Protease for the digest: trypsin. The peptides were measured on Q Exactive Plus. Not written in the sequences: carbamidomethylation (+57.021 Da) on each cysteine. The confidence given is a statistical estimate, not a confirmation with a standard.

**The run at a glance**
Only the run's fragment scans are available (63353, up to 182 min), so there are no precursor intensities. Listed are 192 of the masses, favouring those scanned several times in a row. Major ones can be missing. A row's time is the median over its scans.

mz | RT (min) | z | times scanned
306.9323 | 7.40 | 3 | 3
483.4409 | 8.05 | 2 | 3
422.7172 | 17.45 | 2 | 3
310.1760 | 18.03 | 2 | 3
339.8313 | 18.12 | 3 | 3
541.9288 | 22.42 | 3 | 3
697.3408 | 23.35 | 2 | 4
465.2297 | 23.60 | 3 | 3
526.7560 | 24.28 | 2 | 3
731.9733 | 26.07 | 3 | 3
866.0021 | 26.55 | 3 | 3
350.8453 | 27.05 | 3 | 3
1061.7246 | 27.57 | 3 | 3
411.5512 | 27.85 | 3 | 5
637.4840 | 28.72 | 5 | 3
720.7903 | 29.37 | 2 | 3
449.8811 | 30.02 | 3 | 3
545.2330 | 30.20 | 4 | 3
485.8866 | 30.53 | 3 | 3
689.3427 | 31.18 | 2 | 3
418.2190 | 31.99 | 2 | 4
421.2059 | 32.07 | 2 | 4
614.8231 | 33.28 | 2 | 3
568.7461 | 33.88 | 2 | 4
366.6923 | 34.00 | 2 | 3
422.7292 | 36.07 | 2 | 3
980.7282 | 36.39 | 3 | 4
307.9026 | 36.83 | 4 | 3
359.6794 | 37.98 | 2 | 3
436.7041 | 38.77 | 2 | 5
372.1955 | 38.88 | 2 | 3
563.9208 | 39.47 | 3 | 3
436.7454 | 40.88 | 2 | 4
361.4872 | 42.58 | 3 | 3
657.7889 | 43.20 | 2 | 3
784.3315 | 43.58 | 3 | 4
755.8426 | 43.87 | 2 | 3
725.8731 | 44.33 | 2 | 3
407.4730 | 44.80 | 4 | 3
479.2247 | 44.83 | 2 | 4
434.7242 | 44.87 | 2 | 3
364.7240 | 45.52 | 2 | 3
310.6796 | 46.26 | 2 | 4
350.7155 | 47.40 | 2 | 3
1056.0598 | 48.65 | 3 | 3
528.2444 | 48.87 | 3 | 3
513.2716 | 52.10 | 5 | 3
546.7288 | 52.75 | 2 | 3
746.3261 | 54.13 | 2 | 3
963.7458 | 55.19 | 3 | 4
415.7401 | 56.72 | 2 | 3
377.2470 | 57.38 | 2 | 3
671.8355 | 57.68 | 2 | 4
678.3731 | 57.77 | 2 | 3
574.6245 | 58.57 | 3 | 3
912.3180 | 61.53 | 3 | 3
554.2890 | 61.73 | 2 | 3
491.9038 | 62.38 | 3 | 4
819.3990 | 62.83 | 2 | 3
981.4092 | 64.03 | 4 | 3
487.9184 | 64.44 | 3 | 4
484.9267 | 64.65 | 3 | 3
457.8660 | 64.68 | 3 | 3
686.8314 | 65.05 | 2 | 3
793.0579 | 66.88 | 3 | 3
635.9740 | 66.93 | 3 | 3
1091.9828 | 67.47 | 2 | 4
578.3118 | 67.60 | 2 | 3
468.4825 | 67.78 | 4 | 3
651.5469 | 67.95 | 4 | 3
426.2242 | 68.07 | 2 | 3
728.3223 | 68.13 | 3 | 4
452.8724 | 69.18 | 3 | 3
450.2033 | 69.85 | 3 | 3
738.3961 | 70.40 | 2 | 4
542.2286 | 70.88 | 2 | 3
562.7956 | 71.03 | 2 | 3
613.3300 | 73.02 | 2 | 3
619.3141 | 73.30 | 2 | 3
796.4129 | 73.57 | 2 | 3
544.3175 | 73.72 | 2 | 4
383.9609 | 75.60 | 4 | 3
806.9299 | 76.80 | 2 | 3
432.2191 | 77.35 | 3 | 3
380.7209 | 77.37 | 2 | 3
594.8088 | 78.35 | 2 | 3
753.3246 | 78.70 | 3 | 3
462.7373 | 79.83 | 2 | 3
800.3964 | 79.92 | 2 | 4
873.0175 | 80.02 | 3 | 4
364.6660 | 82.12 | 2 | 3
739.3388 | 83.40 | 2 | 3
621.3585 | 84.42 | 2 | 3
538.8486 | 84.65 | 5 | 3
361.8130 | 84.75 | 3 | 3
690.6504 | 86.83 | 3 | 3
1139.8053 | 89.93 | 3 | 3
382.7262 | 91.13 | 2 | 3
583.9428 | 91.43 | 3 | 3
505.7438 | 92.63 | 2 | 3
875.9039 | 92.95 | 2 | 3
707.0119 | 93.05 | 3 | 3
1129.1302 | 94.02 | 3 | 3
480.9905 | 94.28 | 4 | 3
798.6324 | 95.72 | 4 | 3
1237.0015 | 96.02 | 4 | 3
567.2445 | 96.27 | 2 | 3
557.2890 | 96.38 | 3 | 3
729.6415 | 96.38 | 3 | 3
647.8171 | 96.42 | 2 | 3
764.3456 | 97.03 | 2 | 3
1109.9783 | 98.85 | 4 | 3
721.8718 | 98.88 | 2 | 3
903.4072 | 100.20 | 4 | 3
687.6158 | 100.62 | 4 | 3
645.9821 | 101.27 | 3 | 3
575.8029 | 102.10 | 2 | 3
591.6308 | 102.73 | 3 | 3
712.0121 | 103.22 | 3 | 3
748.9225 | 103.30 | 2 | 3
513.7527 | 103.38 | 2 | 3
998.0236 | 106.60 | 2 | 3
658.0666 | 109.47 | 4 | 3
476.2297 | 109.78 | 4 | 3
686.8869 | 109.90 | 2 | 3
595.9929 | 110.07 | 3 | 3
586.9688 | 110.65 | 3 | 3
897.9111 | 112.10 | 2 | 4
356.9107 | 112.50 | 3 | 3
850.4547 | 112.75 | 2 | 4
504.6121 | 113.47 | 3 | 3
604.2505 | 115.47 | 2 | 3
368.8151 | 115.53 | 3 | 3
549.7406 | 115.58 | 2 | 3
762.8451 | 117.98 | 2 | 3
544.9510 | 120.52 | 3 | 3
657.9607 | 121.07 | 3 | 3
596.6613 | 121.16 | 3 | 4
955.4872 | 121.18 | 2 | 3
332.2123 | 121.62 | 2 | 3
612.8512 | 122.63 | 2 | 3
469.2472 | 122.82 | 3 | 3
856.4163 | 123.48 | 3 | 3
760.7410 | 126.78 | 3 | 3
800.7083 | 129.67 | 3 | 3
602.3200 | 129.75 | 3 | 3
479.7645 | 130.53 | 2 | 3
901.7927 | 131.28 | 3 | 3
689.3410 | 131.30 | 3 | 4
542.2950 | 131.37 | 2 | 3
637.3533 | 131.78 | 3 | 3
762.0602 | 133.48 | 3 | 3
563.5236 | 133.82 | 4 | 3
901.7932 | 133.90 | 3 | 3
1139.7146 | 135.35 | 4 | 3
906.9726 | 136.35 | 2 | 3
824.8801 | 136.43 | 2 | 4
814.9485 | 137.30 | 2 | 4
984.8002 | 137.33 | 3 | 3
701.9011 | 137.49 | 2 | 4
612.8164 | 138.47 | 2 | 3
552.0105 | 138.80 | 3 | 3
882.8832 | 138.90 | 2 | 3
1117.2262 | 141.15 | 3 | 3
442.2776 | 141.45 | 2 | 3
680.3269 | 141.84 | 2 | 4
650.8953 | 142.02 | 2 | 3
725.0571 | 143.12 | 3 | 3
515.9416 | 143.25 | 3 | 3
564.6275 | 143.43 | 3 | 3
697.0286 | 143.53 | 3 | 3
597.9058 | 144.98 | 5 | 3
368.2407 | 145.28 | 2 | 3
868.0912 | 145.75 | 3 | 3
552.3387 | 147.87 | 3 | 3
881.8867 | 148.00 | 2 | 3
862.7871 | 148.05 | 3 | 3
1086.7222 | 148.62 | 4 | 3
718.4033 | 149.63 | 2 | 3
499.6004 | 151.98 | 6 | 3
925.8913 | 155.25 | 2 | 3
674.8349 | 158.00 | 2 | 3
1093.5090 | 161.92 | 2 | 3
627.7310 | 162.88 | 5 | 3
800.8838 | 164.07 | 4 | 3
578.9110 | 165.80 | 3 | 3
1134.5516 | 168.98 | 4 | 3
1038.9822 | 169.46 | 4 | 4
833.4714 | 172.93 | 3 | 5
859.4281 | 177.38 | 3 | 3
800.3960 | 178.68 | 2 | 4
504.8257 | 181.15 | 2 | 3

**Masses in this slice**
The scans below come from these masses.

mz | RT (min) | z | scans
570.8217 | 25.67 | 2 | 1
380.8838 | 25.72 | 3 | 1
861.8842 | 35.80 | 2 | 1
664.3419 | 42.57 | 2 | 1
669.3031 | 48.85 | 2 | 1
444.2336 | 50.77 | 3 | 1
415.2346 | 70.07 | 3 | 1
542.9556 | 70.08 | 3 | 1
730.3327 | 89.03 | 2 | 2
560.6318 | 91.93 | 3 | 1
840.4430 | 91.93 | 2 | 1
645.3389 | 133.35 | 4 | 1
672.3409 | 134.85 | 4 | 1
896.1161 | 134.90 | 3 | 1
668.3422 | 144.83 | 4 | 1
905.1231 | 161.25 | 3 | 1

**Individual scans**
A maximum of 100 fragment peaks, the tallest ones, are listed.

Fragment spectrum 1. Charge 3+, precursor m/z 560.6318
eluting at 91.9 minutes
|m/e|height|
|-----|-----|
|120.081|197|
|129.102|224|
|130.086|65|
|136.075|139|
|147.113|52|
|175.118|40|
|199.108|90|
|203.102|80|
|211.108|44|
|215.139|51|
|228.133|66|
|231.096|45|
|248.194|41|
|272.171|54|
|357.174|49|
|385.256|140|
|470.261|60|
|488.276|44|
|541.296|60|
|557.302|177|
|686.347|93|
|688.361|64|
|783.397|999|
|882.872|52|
Top candidate: VQELANQLPEGDIPR as its M+1 isotope
ID confidence: 99%
Alternatives: none
Ions assigned: b7 = 783.397 | y5 = 557.302 | y3 = 385.256 | y6 = 686.347 | b2 = 228.133 | b4 = 470.261 | b5 = 541.296 | y2 = 272.171 | b3 = 357.174 | b2-NH3 = 211.108 | y1 = 175.118

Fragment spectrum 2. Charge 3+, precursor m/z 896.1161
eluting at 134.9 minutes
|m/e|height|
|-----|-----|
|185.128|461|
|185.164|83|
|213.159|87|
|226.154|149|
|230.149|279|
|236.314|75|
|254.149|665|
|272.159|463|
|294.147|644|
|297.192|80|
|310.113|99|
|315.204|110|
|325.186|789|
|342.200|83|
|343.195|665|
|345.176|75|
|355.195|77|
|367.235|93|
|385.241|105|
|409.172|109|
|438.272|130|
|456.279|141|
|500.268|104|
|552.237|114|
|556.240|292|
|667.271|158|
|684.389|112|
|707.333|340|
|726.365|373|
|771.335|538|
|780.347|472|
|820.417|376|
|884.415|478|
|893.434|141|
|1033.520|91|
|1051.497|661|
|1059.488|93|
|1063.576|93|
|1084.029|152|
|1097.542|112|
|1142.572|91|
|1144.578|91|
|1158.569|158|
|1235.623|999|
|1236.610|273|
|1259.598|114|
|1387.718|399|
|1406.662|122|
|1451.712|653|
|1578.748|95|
Top candidate: ALSAILDIEHGDPKENVLGSAFDM(+15.99)K
ID confidence: 99%
Alternatives: none
Ions assigned: b12 = 1235.623 | b4-H2O = 325.186 | b3-H2O = 254.149 | b4 = 343.195 | y13 = 1451.712 | y2 = 294.147 | y7 = 771.335 | y8 = 884.415 | b3 = 272.159 | b2 = 185.128 | y13-CH4SO = 1387.718 | y8-CH4SO = 820.417 | y13++ = 726.365 | y7-CH4SO = 707.333 | y4 = 556.240 | y2-CH4SO = 230.149 | internal-PK = 226.154 | b5 = 456.279 | b5-H2O = 438.272 | b7 = 684.389 | a4 = 315.204 | y3 = 409.172 | internal-LSAI = 385.241 | internal-HGD = 310.113 | y19++ = 1059.488 | b10 = 1063.576 | y10-CH4SO = 1033.520 | internal-VL = 213.159 | internal-VL-CO = 185.164 | internal-ILD = 342.200 | internal-PKE = 355.195 | y3-CH4SO = 345.176

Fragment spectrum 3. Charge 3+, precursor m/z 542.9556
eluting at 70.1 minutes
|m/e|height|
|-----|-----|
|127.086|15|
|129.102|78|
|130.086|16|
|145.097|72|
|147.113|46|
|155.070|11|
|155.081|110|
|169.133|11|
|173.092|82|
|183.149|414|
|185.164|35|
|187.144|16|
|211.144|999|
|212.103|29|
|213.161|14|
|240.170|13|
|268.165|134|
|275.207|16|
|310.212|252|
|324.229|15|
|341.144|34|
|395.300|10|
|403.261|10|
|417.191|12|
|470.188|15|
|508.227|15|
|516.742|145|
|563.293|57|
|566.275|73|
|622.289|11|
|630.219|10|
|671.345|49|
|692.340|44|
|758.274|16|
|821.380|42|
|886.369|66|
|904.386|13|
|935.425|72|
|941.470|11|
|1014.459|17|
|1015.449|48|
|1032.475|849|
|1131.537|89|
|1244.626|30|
Top candidate: ATIPLVPNEECQKK
ID confidence: 99%
Alternatives: none
Ions assigned: internal-IP = 211.144 | y8 = 1032.475 | internal-IP-CO = 183.149 | internal-PLV = 310.212 | y8++ = 516.742 | b3-H2O = 268.165 | b2-H2O = 155.081 | y9 = 1131.537 | b2 = 173.092 | y1-H2O = 129.102 | y9++ = 566.275 | y7 = 935.425 | a2 = 145.097 | y4 = 563.293 | y11++ = 671.345 | y8-NH3 = 1015.449 | y1 = 147.113 | y5 = 692.340 | y6 = 821.380 | internal-LV-CO = 185.164 | internal-PNE = 341.144 | y10 = 1244.626 | internal-PN = 212.103 | y8-H2O = 1014.459 | y2 = 275.207 | internal-PNEECQ = 758.274 | y1-NH3 = 130.086 | internal-IPL = 324.229 | internal-PNEE = 470.188 | y8-NH3++ = 508.227 | internal-LV = 213.161 | internal-CQK = 417.191 | internal-PNEEC = 630.219 | y3 = 403.261

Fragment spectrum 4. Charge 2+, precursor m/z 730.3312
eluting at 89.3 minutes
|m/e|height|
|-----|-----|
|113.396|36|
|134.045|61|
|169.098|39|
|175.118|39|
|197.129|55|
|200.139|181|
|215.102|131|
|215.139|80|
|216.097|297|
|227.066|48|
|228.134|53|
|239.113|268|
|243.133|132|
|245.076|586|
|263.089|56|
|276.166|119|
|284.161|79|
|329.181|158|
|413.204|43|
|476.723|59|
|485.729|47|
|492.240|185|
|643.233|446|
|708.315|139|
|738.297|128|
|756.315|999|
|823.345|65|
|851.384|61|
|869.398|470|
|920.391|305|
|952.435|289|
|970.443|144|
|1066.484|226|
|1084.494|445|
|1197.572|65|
Top candidate: THSDSDILTNIED
ID confidence: 99%
Alternatives: none
Ions assigned: b7 = 756.315 | y2-H2O = 245.076 | b8 = 869.398 | b6 = 643.233 | b10 = 1084.494 | internal-TN = 216.097 | b9-H2O = 952.435 | b2 = 239.113 | b10-H2O = 1066.484 | internal-NI-CO = 200.139 | internal-LTN = 329.181 | b9 = 970.443 | internal-IE = 243.133 | b7-H2O = 738.297 | internal-LT = 215.139 | b11 = 1197.572 | y1 = 134.045 | b8-H2O = 851.384 | b9-H2O++ = 476.723 | y2 = 263.089 | internal-LT-H2O = 197.129 | internal-NI = 228.134 | b9++ = 485.729

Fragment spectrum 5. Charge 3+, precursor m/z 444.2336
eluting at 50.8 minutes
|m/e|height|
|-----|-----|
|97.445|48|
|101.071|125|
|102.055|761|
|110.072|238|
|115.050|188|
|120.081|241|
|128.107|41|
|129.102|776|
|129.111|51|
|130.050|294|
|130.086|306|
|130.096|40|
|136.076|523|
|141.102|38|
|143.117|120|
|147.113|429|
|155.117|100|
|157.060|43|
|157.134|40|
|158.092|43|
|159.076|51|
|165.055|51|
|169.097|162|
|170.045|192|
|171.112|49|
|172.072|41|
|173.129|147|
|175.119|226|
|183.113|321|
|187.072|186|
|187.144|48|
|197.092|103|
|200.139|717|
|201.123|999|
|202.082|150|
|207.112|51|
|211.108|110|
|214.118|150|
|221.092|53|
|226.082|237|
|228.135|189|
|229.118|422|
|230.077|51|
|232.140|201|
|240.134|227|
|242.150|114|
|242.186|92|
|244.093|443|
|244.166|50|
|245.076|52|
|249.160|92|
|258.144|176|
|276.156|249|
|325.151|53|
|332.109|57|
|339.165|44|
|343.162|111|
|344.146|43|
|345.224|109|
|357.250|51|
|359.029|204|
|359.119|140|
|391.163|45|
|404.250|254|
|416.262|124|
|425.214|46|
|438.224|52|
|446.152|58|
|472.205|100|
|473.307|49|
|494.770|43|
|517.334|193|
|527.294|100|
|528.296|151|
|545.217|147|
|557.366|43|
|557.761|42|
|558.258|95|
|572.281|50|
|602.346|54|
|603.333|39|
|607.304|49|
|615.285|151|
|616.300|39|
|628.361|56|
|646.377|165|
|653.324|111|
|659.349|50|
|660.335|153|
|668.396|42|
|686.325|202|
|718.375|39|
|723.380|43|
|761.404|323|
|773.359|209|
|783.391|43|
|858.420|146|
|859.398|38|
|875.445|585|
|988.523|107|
Top candidate: VENLNDELKEK
ID confidence: 99%
Alternatives: none
Ions assigned: a2 = 201.123 | y1-H2O = 129.102 | imm E = 102.055 | y7 = 875.445 | y1 = 147.113 | b2 = 229.118 | y6 = 761.404 | y1-NH3 = 130.086 | y3 = 404.250 | y2 = 276.156 | y4 = 517.334 | y2-H2O = 258.144 | y5 = 646.377 | y7-NH3 = 858.420 | internal-NDE = 359.119 | b3 = 343.162 | b2-H2O = 211.108 | y8 = 988.523 | internal-LNDE = 472.205 | y5-H2O = 628.361 | b3-H2O = 325.151 | y7++ = 438.224 | y10-H2O++ = 607.304 | y8++ = 494.770

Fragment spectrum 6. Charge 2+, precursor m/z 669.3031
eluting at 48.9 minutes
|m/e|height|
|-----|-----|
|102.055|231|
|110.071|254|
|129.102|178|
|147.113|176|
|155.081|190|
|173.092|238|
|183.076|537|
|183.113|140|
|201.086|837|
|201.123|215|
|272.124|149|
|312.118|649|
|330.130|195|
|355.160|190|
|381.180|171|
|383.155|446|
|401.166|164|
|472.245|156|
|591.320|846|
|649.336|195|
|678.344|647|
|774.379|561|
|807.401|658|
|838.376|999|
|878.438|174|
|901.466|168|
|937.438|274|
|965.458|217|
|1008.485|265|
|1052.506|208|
Top candidate: EAEAVCSPIM(+15.99)SK
ID confidence: 90%
Alternatives: none
Ions assigned: y7 = 838.376 | y5 = 591.320 | b2 = 201.086 | b3-H2O = 312.118 | y6 = 678.344 | y7-CH4SO = 774.379 | b2-H2O = 183.076 | b4-H2O = 383.155 | y8 = 937.438 | y9 = 1008.485 | a2 = 173.092 | a1 = 102.055 | b3 = 330.130 | y1-H2O = 129.102 | y1 = 147.113 | y3 = 381.180 | b4 = 401.166 | internal-AEA = 272.124

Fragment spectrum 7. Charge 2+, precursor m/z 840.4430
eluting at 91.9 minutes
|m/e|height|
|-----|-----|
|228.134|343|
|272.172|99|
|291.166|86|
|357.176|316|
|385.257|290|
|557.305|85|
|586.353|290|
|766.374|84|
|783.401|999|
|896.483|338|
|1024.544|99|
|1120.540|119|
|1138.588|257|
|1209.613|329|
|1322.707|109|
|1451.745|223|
Top candidate: VQELANQLPEGDIPR as its M+1 isotope
ID confidence: 99%
Alternatives: none
Ions assigned: b7 = 783.401 | b2 = 228.134 | b8 = 896.483 | y11 = 1209.613 | b3 = 357.176 | y3 = 385.257 | y10 = 1138.588 | y13 = 1451.745 | y12 = 1322.707 | y9 = 1024.544 | y2 = 272.172 | y5 = 557.305 | b7-NH3 = 766.374

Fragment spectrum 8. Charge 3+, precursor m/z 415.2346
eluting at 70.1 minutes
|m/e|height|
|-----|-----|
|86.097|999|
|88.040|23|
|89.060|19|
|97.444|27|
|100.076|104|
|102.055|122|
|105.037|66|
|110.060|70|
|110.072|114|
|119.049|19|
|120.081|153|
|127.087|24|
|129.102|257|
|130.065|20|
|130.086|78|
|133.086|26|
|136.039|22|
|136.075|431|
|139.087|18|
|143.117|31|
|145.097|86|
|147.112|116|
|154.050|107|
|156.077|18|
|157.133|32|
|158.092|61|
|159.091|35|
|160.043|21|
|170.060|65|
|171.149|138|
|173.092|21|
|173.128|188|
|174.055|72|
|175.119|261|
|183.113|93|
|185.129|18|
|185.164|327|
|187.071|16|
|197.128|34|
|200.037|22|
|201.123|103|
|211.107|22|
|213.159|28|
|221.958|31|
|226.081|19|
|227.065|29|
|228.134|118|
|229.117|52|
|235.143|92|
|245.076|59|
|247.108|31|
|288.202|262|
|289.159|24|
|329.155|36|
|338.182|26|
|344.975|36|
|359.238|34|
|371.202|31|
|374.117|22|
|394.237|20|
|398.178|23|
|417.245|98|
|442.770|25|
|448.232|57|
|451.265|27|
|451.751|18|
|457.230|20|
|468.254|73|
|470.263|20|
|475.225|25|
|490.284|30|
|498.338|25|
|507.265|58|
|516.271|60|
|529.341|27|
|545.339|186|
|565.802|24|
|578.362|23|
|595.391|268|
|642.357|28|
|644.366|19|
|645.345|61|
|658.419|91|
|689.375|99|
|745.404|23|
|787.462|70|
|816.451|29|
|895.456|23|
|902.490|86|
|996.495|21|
Top candidate: LVEDEIKEIR
ID confidence: 99%
Alternatives: none
Ions assigned: imm L/I = 86.097 | a2 = 185.164 | y2 = 288.202 | y1 = 175.119 | y4 = 545.339 | imm E = 102.055 | y3 = 417.245 | y5 = 658.419 | y7 = 902.490 | y6 = 787.462 | y1-NH3 = 158.092 | y8++ = 516.271 | y8-H2O++ = 507.265 | b2 = 213.159 | y9++ = 565.802 | imm D = 88.040 | internal-EDE = 374.117 | b4 = 457.230 | y6++ = 394.237 | y7++ = 451.751

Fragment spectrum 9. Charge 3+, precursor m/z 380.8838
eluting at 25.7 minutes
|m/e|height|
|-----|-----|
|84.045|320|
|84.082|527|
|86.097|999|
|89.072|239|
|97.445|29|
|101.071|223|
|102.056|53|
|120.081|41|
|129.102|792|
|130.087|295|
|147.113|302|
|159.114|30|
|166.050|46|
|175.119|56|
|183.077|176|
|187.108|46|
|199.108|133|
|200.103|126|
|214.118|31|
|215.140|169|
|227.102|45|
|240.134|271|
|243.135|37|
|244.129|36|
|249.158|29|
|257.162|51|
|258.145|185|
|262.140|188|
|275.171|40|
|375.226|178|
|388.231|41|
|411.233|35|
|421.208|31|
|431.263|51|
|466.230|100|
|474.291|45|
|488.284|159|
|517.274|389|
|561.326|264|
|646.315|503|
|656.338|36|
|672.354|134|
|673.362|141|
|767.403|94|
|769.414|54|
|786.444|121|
Top candidate: PEKLGQGGVQK
ID confidence: 99%
Alternatives: none
Ions assigned: imm L/I = 86.097 | y1-H2O = 129.102 | imm K-NH3 = 84.082 | imm E-H2O = 84.045 | y1 = 147.113 | y1-NH3 = 130.087 | imm Q = 101.071 | y2-NH3 = 258.145 | y5 = 488.284 | y7 = 673.362 | a2 = 199.108 | y8 = 786.444 | b8 = 767.403 | y8-NH3 = 769.414 | imm E = 102.056 | y2-H2O = 257.162 | y4 = 431.263 | b2 = 227.102 | y2 = 275.171 | y7-NH3 = 656.338 | internal-GGV = 214.118

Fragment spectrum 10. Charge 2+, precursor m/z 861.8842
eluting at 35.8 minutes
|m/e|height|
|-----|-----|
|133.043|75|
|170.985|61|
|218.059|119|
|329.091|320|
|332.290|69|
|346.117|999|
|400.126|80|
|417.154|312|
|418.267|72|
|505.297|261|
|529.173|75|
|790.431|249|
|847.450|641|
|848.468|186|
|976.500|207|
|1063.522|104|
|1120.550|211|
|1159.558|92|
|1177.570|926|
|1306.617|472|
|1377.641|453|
Top candidate: CGQAEGGSEGPSTSGTLK
ID confidence: 99%
Alternatives: none
Ions assigned: b3 = 346.117 | y13 = 1177.570 | y9 = 847.450 | y14 = 1306.617 | y15 = 1377.641 | b3-NH3 = 329.091 | b4 = 417.154 | y5 = 505.297 | y8 = 790.431 | y12 = 1120.550 | y10 = 976.500 | b2 = 218.059 | y11 = 1063.522 | y13-H2O = 1159.558 | b4-NH3 = 400.126 | a1 = 133.043 | b5-NH3 = 529.173 | y4 = 418.267

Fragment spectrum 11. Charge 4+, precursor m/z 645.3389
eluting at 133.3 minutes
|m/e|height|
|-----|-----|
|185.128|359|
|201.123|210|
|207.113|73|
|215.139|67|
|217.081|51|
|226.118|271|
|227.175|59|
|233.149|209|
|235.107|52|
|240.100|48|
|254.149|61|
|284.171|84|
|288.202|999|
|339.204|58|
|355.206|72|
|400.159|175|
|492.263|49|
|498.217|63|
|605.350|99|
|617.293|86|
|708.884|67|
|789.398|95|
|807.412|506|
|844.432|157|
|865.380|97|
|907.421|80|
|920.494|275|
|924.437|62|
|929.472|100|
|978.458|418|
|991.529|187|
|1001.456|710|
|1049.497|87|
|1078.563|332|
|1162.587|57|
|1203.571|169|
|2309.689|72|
Top candidate: ALANAAGHLDDLPGALSALSDLHAHK
ID confidence: 90%
Alternatives: none
Ions assigned: y7 = 807.412 | b2 = 185.128 | y10 = 1078.563 | y8 = 920.494 | internal-PGA = 226.118 | y9 = 991.529 | y5 = 605.350 | y7-H2O = 789.398 | b11 = 1049.497 | y2 = 284.171 | y3 = 355.206 | y14++ = 708.884 | internal-LPGA = 339.204 | b12 = 1162.587 | y4 = 492.263

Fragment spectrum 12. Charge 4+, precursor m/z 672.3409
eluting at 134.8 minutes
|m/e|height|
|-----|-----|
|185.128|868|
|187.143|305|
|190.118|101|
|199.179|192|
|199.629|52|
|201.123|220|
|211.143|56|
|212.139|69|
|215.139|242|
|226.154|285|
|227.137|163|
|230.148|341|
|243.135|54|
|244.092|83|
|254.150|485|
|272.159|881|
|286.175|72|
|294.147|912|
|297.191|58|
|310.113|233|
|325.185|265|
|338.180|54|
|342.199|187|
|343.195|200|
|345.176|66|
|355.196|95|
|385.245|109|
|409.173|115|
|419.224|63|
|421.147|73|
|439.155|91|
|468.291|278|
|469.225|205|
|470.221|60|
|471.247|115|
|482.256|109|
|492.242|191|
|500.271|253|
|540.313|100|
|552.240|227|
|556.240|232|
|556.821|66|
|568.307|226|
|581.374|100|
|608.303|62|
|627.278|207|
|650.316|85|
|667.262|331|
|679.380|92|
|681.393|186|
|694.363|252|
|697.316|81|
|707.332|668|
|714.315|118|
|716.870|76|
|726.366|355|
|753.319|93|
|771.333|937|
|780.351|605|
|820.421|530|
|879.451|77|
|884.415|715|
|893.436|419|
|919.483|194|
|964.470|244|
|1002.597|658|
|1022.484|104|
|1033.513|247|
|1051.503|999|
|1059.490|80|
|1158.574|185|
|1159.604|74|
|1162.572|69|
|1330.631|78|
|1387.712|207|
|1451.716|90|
The same neutral mass as scan 2, at another charge and at about the same time. Recurring here: scan 2's y2, y3, y4, y7, y8, y13, y13++ and y19++.
Top candidate: ALSAILDIEHGDPKENVLGSAFDM(+15.99)K
ID confidence: 99%
Alternatives: none
Ions assigned: y7 = 771.333 | y2 = 294.147 | b3 = 272.159 | b2 = 185.128 | y8 = 884.415 | y7-CH4SO = 707.332 | y8-CH4SO = 820.421 | b3-H2O = 254.150 | y13++ = 726.366 | y2-CH4SO = 230.148 | b4-H2O = 325.185 | y13-CH4SO++ = 694.363 | internal-HGD = 310.113 | y4 = 556.240 | internal-PKENV = 568.307 | y5 = 627.278 | y13-CH4SO = 1387.712 | b4 = 343.195 | y9-CH4SO = 919.483 | y9++ = 492.242 | internal-ILD = 342.199 | internal-PKENVL = 681.393 | y6 = 714.315 | internal-LDIE = 471.247 | y3 = 409.173 | internal-LSAI = 385.245 | internal-PKE = 355.196 | y7-H2O = 753.319 | internal-EHGD = 439.155 | y13 = 1451.716 | y6-CH4SO = 650.316 | y19++ = 1059.490 | y11-CH4SO = 1162.572 | y3-CH4SO = 345.176 | internal-DPKE = 470.221

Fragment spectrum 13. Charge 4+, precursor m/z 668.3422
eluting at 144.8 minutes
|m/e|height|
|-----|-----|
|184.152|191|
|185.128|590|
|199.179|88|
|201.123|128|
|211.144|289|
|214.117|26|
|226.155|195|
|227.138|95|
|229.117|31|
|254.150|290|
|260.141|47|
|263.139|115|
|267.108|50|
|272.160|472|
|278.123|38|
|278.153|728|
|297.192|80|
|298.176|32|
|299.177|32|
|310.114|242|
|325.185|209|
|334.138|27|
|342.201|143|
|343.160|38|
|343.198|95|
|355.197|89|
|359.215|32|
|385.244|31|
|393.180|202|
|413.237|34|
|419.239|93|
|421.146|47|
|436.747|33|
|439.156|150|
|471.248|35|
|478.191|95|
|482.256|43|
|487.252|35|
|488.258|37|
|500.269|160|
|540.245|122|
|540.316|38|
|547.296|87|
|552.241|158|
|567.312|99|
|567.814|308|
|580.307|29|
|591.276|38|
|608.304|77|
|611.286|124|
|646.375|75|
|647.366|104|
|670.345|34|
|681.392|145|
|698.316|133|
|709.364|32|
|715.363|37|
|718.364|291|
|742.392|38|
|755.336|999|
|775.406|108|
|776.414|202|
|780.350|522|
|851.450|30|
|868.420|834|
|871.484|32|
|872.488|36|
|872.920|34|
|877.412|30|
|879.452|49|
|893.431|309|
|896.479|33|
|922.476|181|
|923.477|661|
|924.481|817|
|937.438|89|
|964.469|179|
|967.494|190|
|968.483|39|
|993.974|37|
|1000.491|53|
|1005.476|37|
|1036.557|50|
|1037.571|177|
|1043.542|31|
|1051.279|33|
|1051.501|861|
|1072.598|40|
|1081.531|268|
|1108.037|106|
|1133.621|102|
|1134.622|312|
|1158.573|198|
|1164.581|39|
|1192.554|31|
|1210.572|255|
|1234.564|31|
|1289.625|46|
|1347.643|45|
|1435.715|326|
Compared with scan 2, the neutral mass is about 15.99 Da lighter. The peaks in common include that scan's b2, b3 and b4. Shifted by that mass: that scan's y2 to 278.153, y3 to 393.180, y4 to 540.245, y7 to 755.336, y8 to 868.420.
Top candidate: ALSAILDIEHGDPKENVLGSAFDMK
ID confidence: 99%
Alternatives: none
Ions assigned: y7 = 755.336 | y19++ = 1051.501 | y8 = 868.420 | y2 = 278.153 | b2 = 185.128 | b3 = 272.160 | y13 = 1435.715 | y13++ = 718.364 | b3-H2O = 254.150 | y10 = 1081.531 | y11 = 1210.572 | internal-HGD = 310.114 | b4-H2O = 325.185 | y3 = 393.180 | internal-PK = 226.155 | y9 = 967.494 | internal-EHGD = 439.156 | internal-PKENVL = 681.392 | internal-ILD = 342.201 | y6 = 698.316 | internal-LS = 201.123 | y5 = 611.286 | y4 = 540.245 | y20++ = 1108.037 | b4 = 343.198 | y17++ = 937.438 | internal-PKE = 355.197 | internal-EH = 267.108 | y2-H2O = 260.141 | y21++ = 1164.581 | internal-ENV = 343.160 | y18++ = 993.974 | y16++ = 872.920 | internal-AILD = 413.237 | y13-H2O++ = 709.364 | internal-LSAI = 385.244 | internal-LD = 229.117 | y11-H2O = 1192.554 | internal-AFD = 334.138 | internal-NV = 214.117

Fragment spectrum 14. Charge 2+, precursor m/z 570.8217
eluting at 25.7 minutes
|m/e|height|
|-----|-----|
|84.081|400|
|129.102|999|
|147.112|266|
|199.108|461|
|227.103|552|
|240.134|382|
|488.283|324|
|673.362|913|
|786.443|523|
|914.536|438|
Same neutral mass as scan 9, at another charge and at about the same time. Shared peaks include that scan's b2, y1, y5, y7 and y8.
Top candidate: PEKLGQGGVQK
ID confidence: 99%
Alternatives: none
Ions assigned: y1-H2O = 129.102 | y7 = 673.362 | b2 = 227.103 | y8 = 786.443 | a2 = 199.108 | y9 = 914.536 | imm K-NH3 = 84.081 | y5 = 488.283 | y1 = 147.112

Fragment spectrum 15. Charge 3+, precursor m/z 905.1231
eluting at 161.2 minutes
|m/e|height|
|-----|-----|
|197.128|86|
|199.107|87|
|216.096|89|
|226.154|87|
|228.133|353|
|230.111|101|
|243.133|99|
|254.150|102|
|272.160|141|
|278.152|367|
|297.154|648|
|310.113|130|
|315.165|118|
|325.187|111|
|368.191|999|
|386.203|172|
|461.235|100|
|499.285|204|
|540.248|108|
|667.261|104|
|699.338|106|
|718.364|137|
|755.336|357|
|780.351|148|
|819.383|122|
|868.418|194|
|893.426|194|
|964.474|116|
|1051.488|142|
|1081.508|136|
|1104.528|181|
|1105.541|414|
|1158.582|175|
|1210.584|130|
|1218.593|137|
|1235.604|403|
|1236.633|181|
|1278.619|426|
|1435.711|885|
Top candidate: (+43.01)-ALSAILDIEHGDPKENVLGSAFDMK
ID confidence: 35%
Alternatives: none
Ions assigned: b4-H2O = 368.191 | y13 = 1435.711 | b3-H2O = 297.154 | b12 = 1278.619 | y2 = 278.152 | y7 = 755.336 | b2 = 228.133 | b5 = 499.285 | y8 = 868.418 | b4 = 386.203 | y19++ = 1051.488 | internal-LSA = 272.160 | b23++ = 1218.593 | y13++ = 718.364 | internal-HGD = 310.113 | y11 = 1210.584 | b3 = 315.165 | y4 = 540.248 | internal-LSA-H2O = 254.150 | internal-IE = 243.133 | internal-GSA = 216.096 | internal-PK = 226.154

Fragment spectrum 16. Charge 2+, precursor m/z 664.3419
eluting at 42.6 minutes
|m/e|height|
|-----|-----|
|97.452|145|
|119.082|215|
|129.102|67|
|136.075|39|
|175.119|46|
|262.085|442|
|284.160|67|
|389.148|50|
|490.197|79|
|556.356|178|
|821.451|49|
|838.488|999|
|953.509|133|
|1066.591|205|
Top candidate: TCLDPNAPGVKR
ID confidence: 90%
Alternatives: none
Ions assigned: y8 = 838.488 | b2 = 262.085 | y10 = 1066.591 | y5 = 556.356 | y9 = 953.509 | b4 = 490.197 | internal-CLD = 389.148 | y8-NH3 = 821.451 | y1 = 175.119

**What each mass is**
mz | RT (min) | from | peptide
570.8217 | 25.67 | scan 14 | PEKLGQGGVQK
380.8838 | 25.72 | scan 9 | PEKLGQGGVQK
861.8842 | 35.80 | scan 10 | CGQAEGGSEGPSTSGTLK
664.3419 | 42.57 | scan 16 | TCLDPNAPGVKR
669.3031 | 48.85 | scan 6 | EAEAVCSPIM(+15.99)SK
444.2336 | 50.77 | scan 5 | VENLNDELKEK
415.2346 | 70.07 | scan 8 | LVEDEIKEIR
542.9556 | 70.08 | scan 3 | ATIPLVPNEECQKK
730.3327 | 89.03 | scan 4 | THSDSDILTNIED
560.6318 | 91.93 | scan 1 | VQELANQLPEGDIPR as its M+1 isotope
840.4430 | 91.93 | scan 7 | VQELANQLPEGDIPR as its M+1 isotope
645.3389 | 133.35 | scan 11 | ALANAAGHLDDLPGALSALSDLHAHK
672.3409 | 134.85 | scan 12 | ALSAILDIEHGDPKENVLGSAFDM(+15.99)K
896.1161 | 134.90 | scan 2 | ALSAILDIEHGDPKENVLGSAFDM(+15.99)K
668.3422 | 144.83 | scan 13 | ALSAILDIEHGDPKENVLGSAFDMK
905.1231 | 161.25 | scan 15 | (+43.01)-ALSAILDIEHGDPKENVLGSAFDMK (only a guess)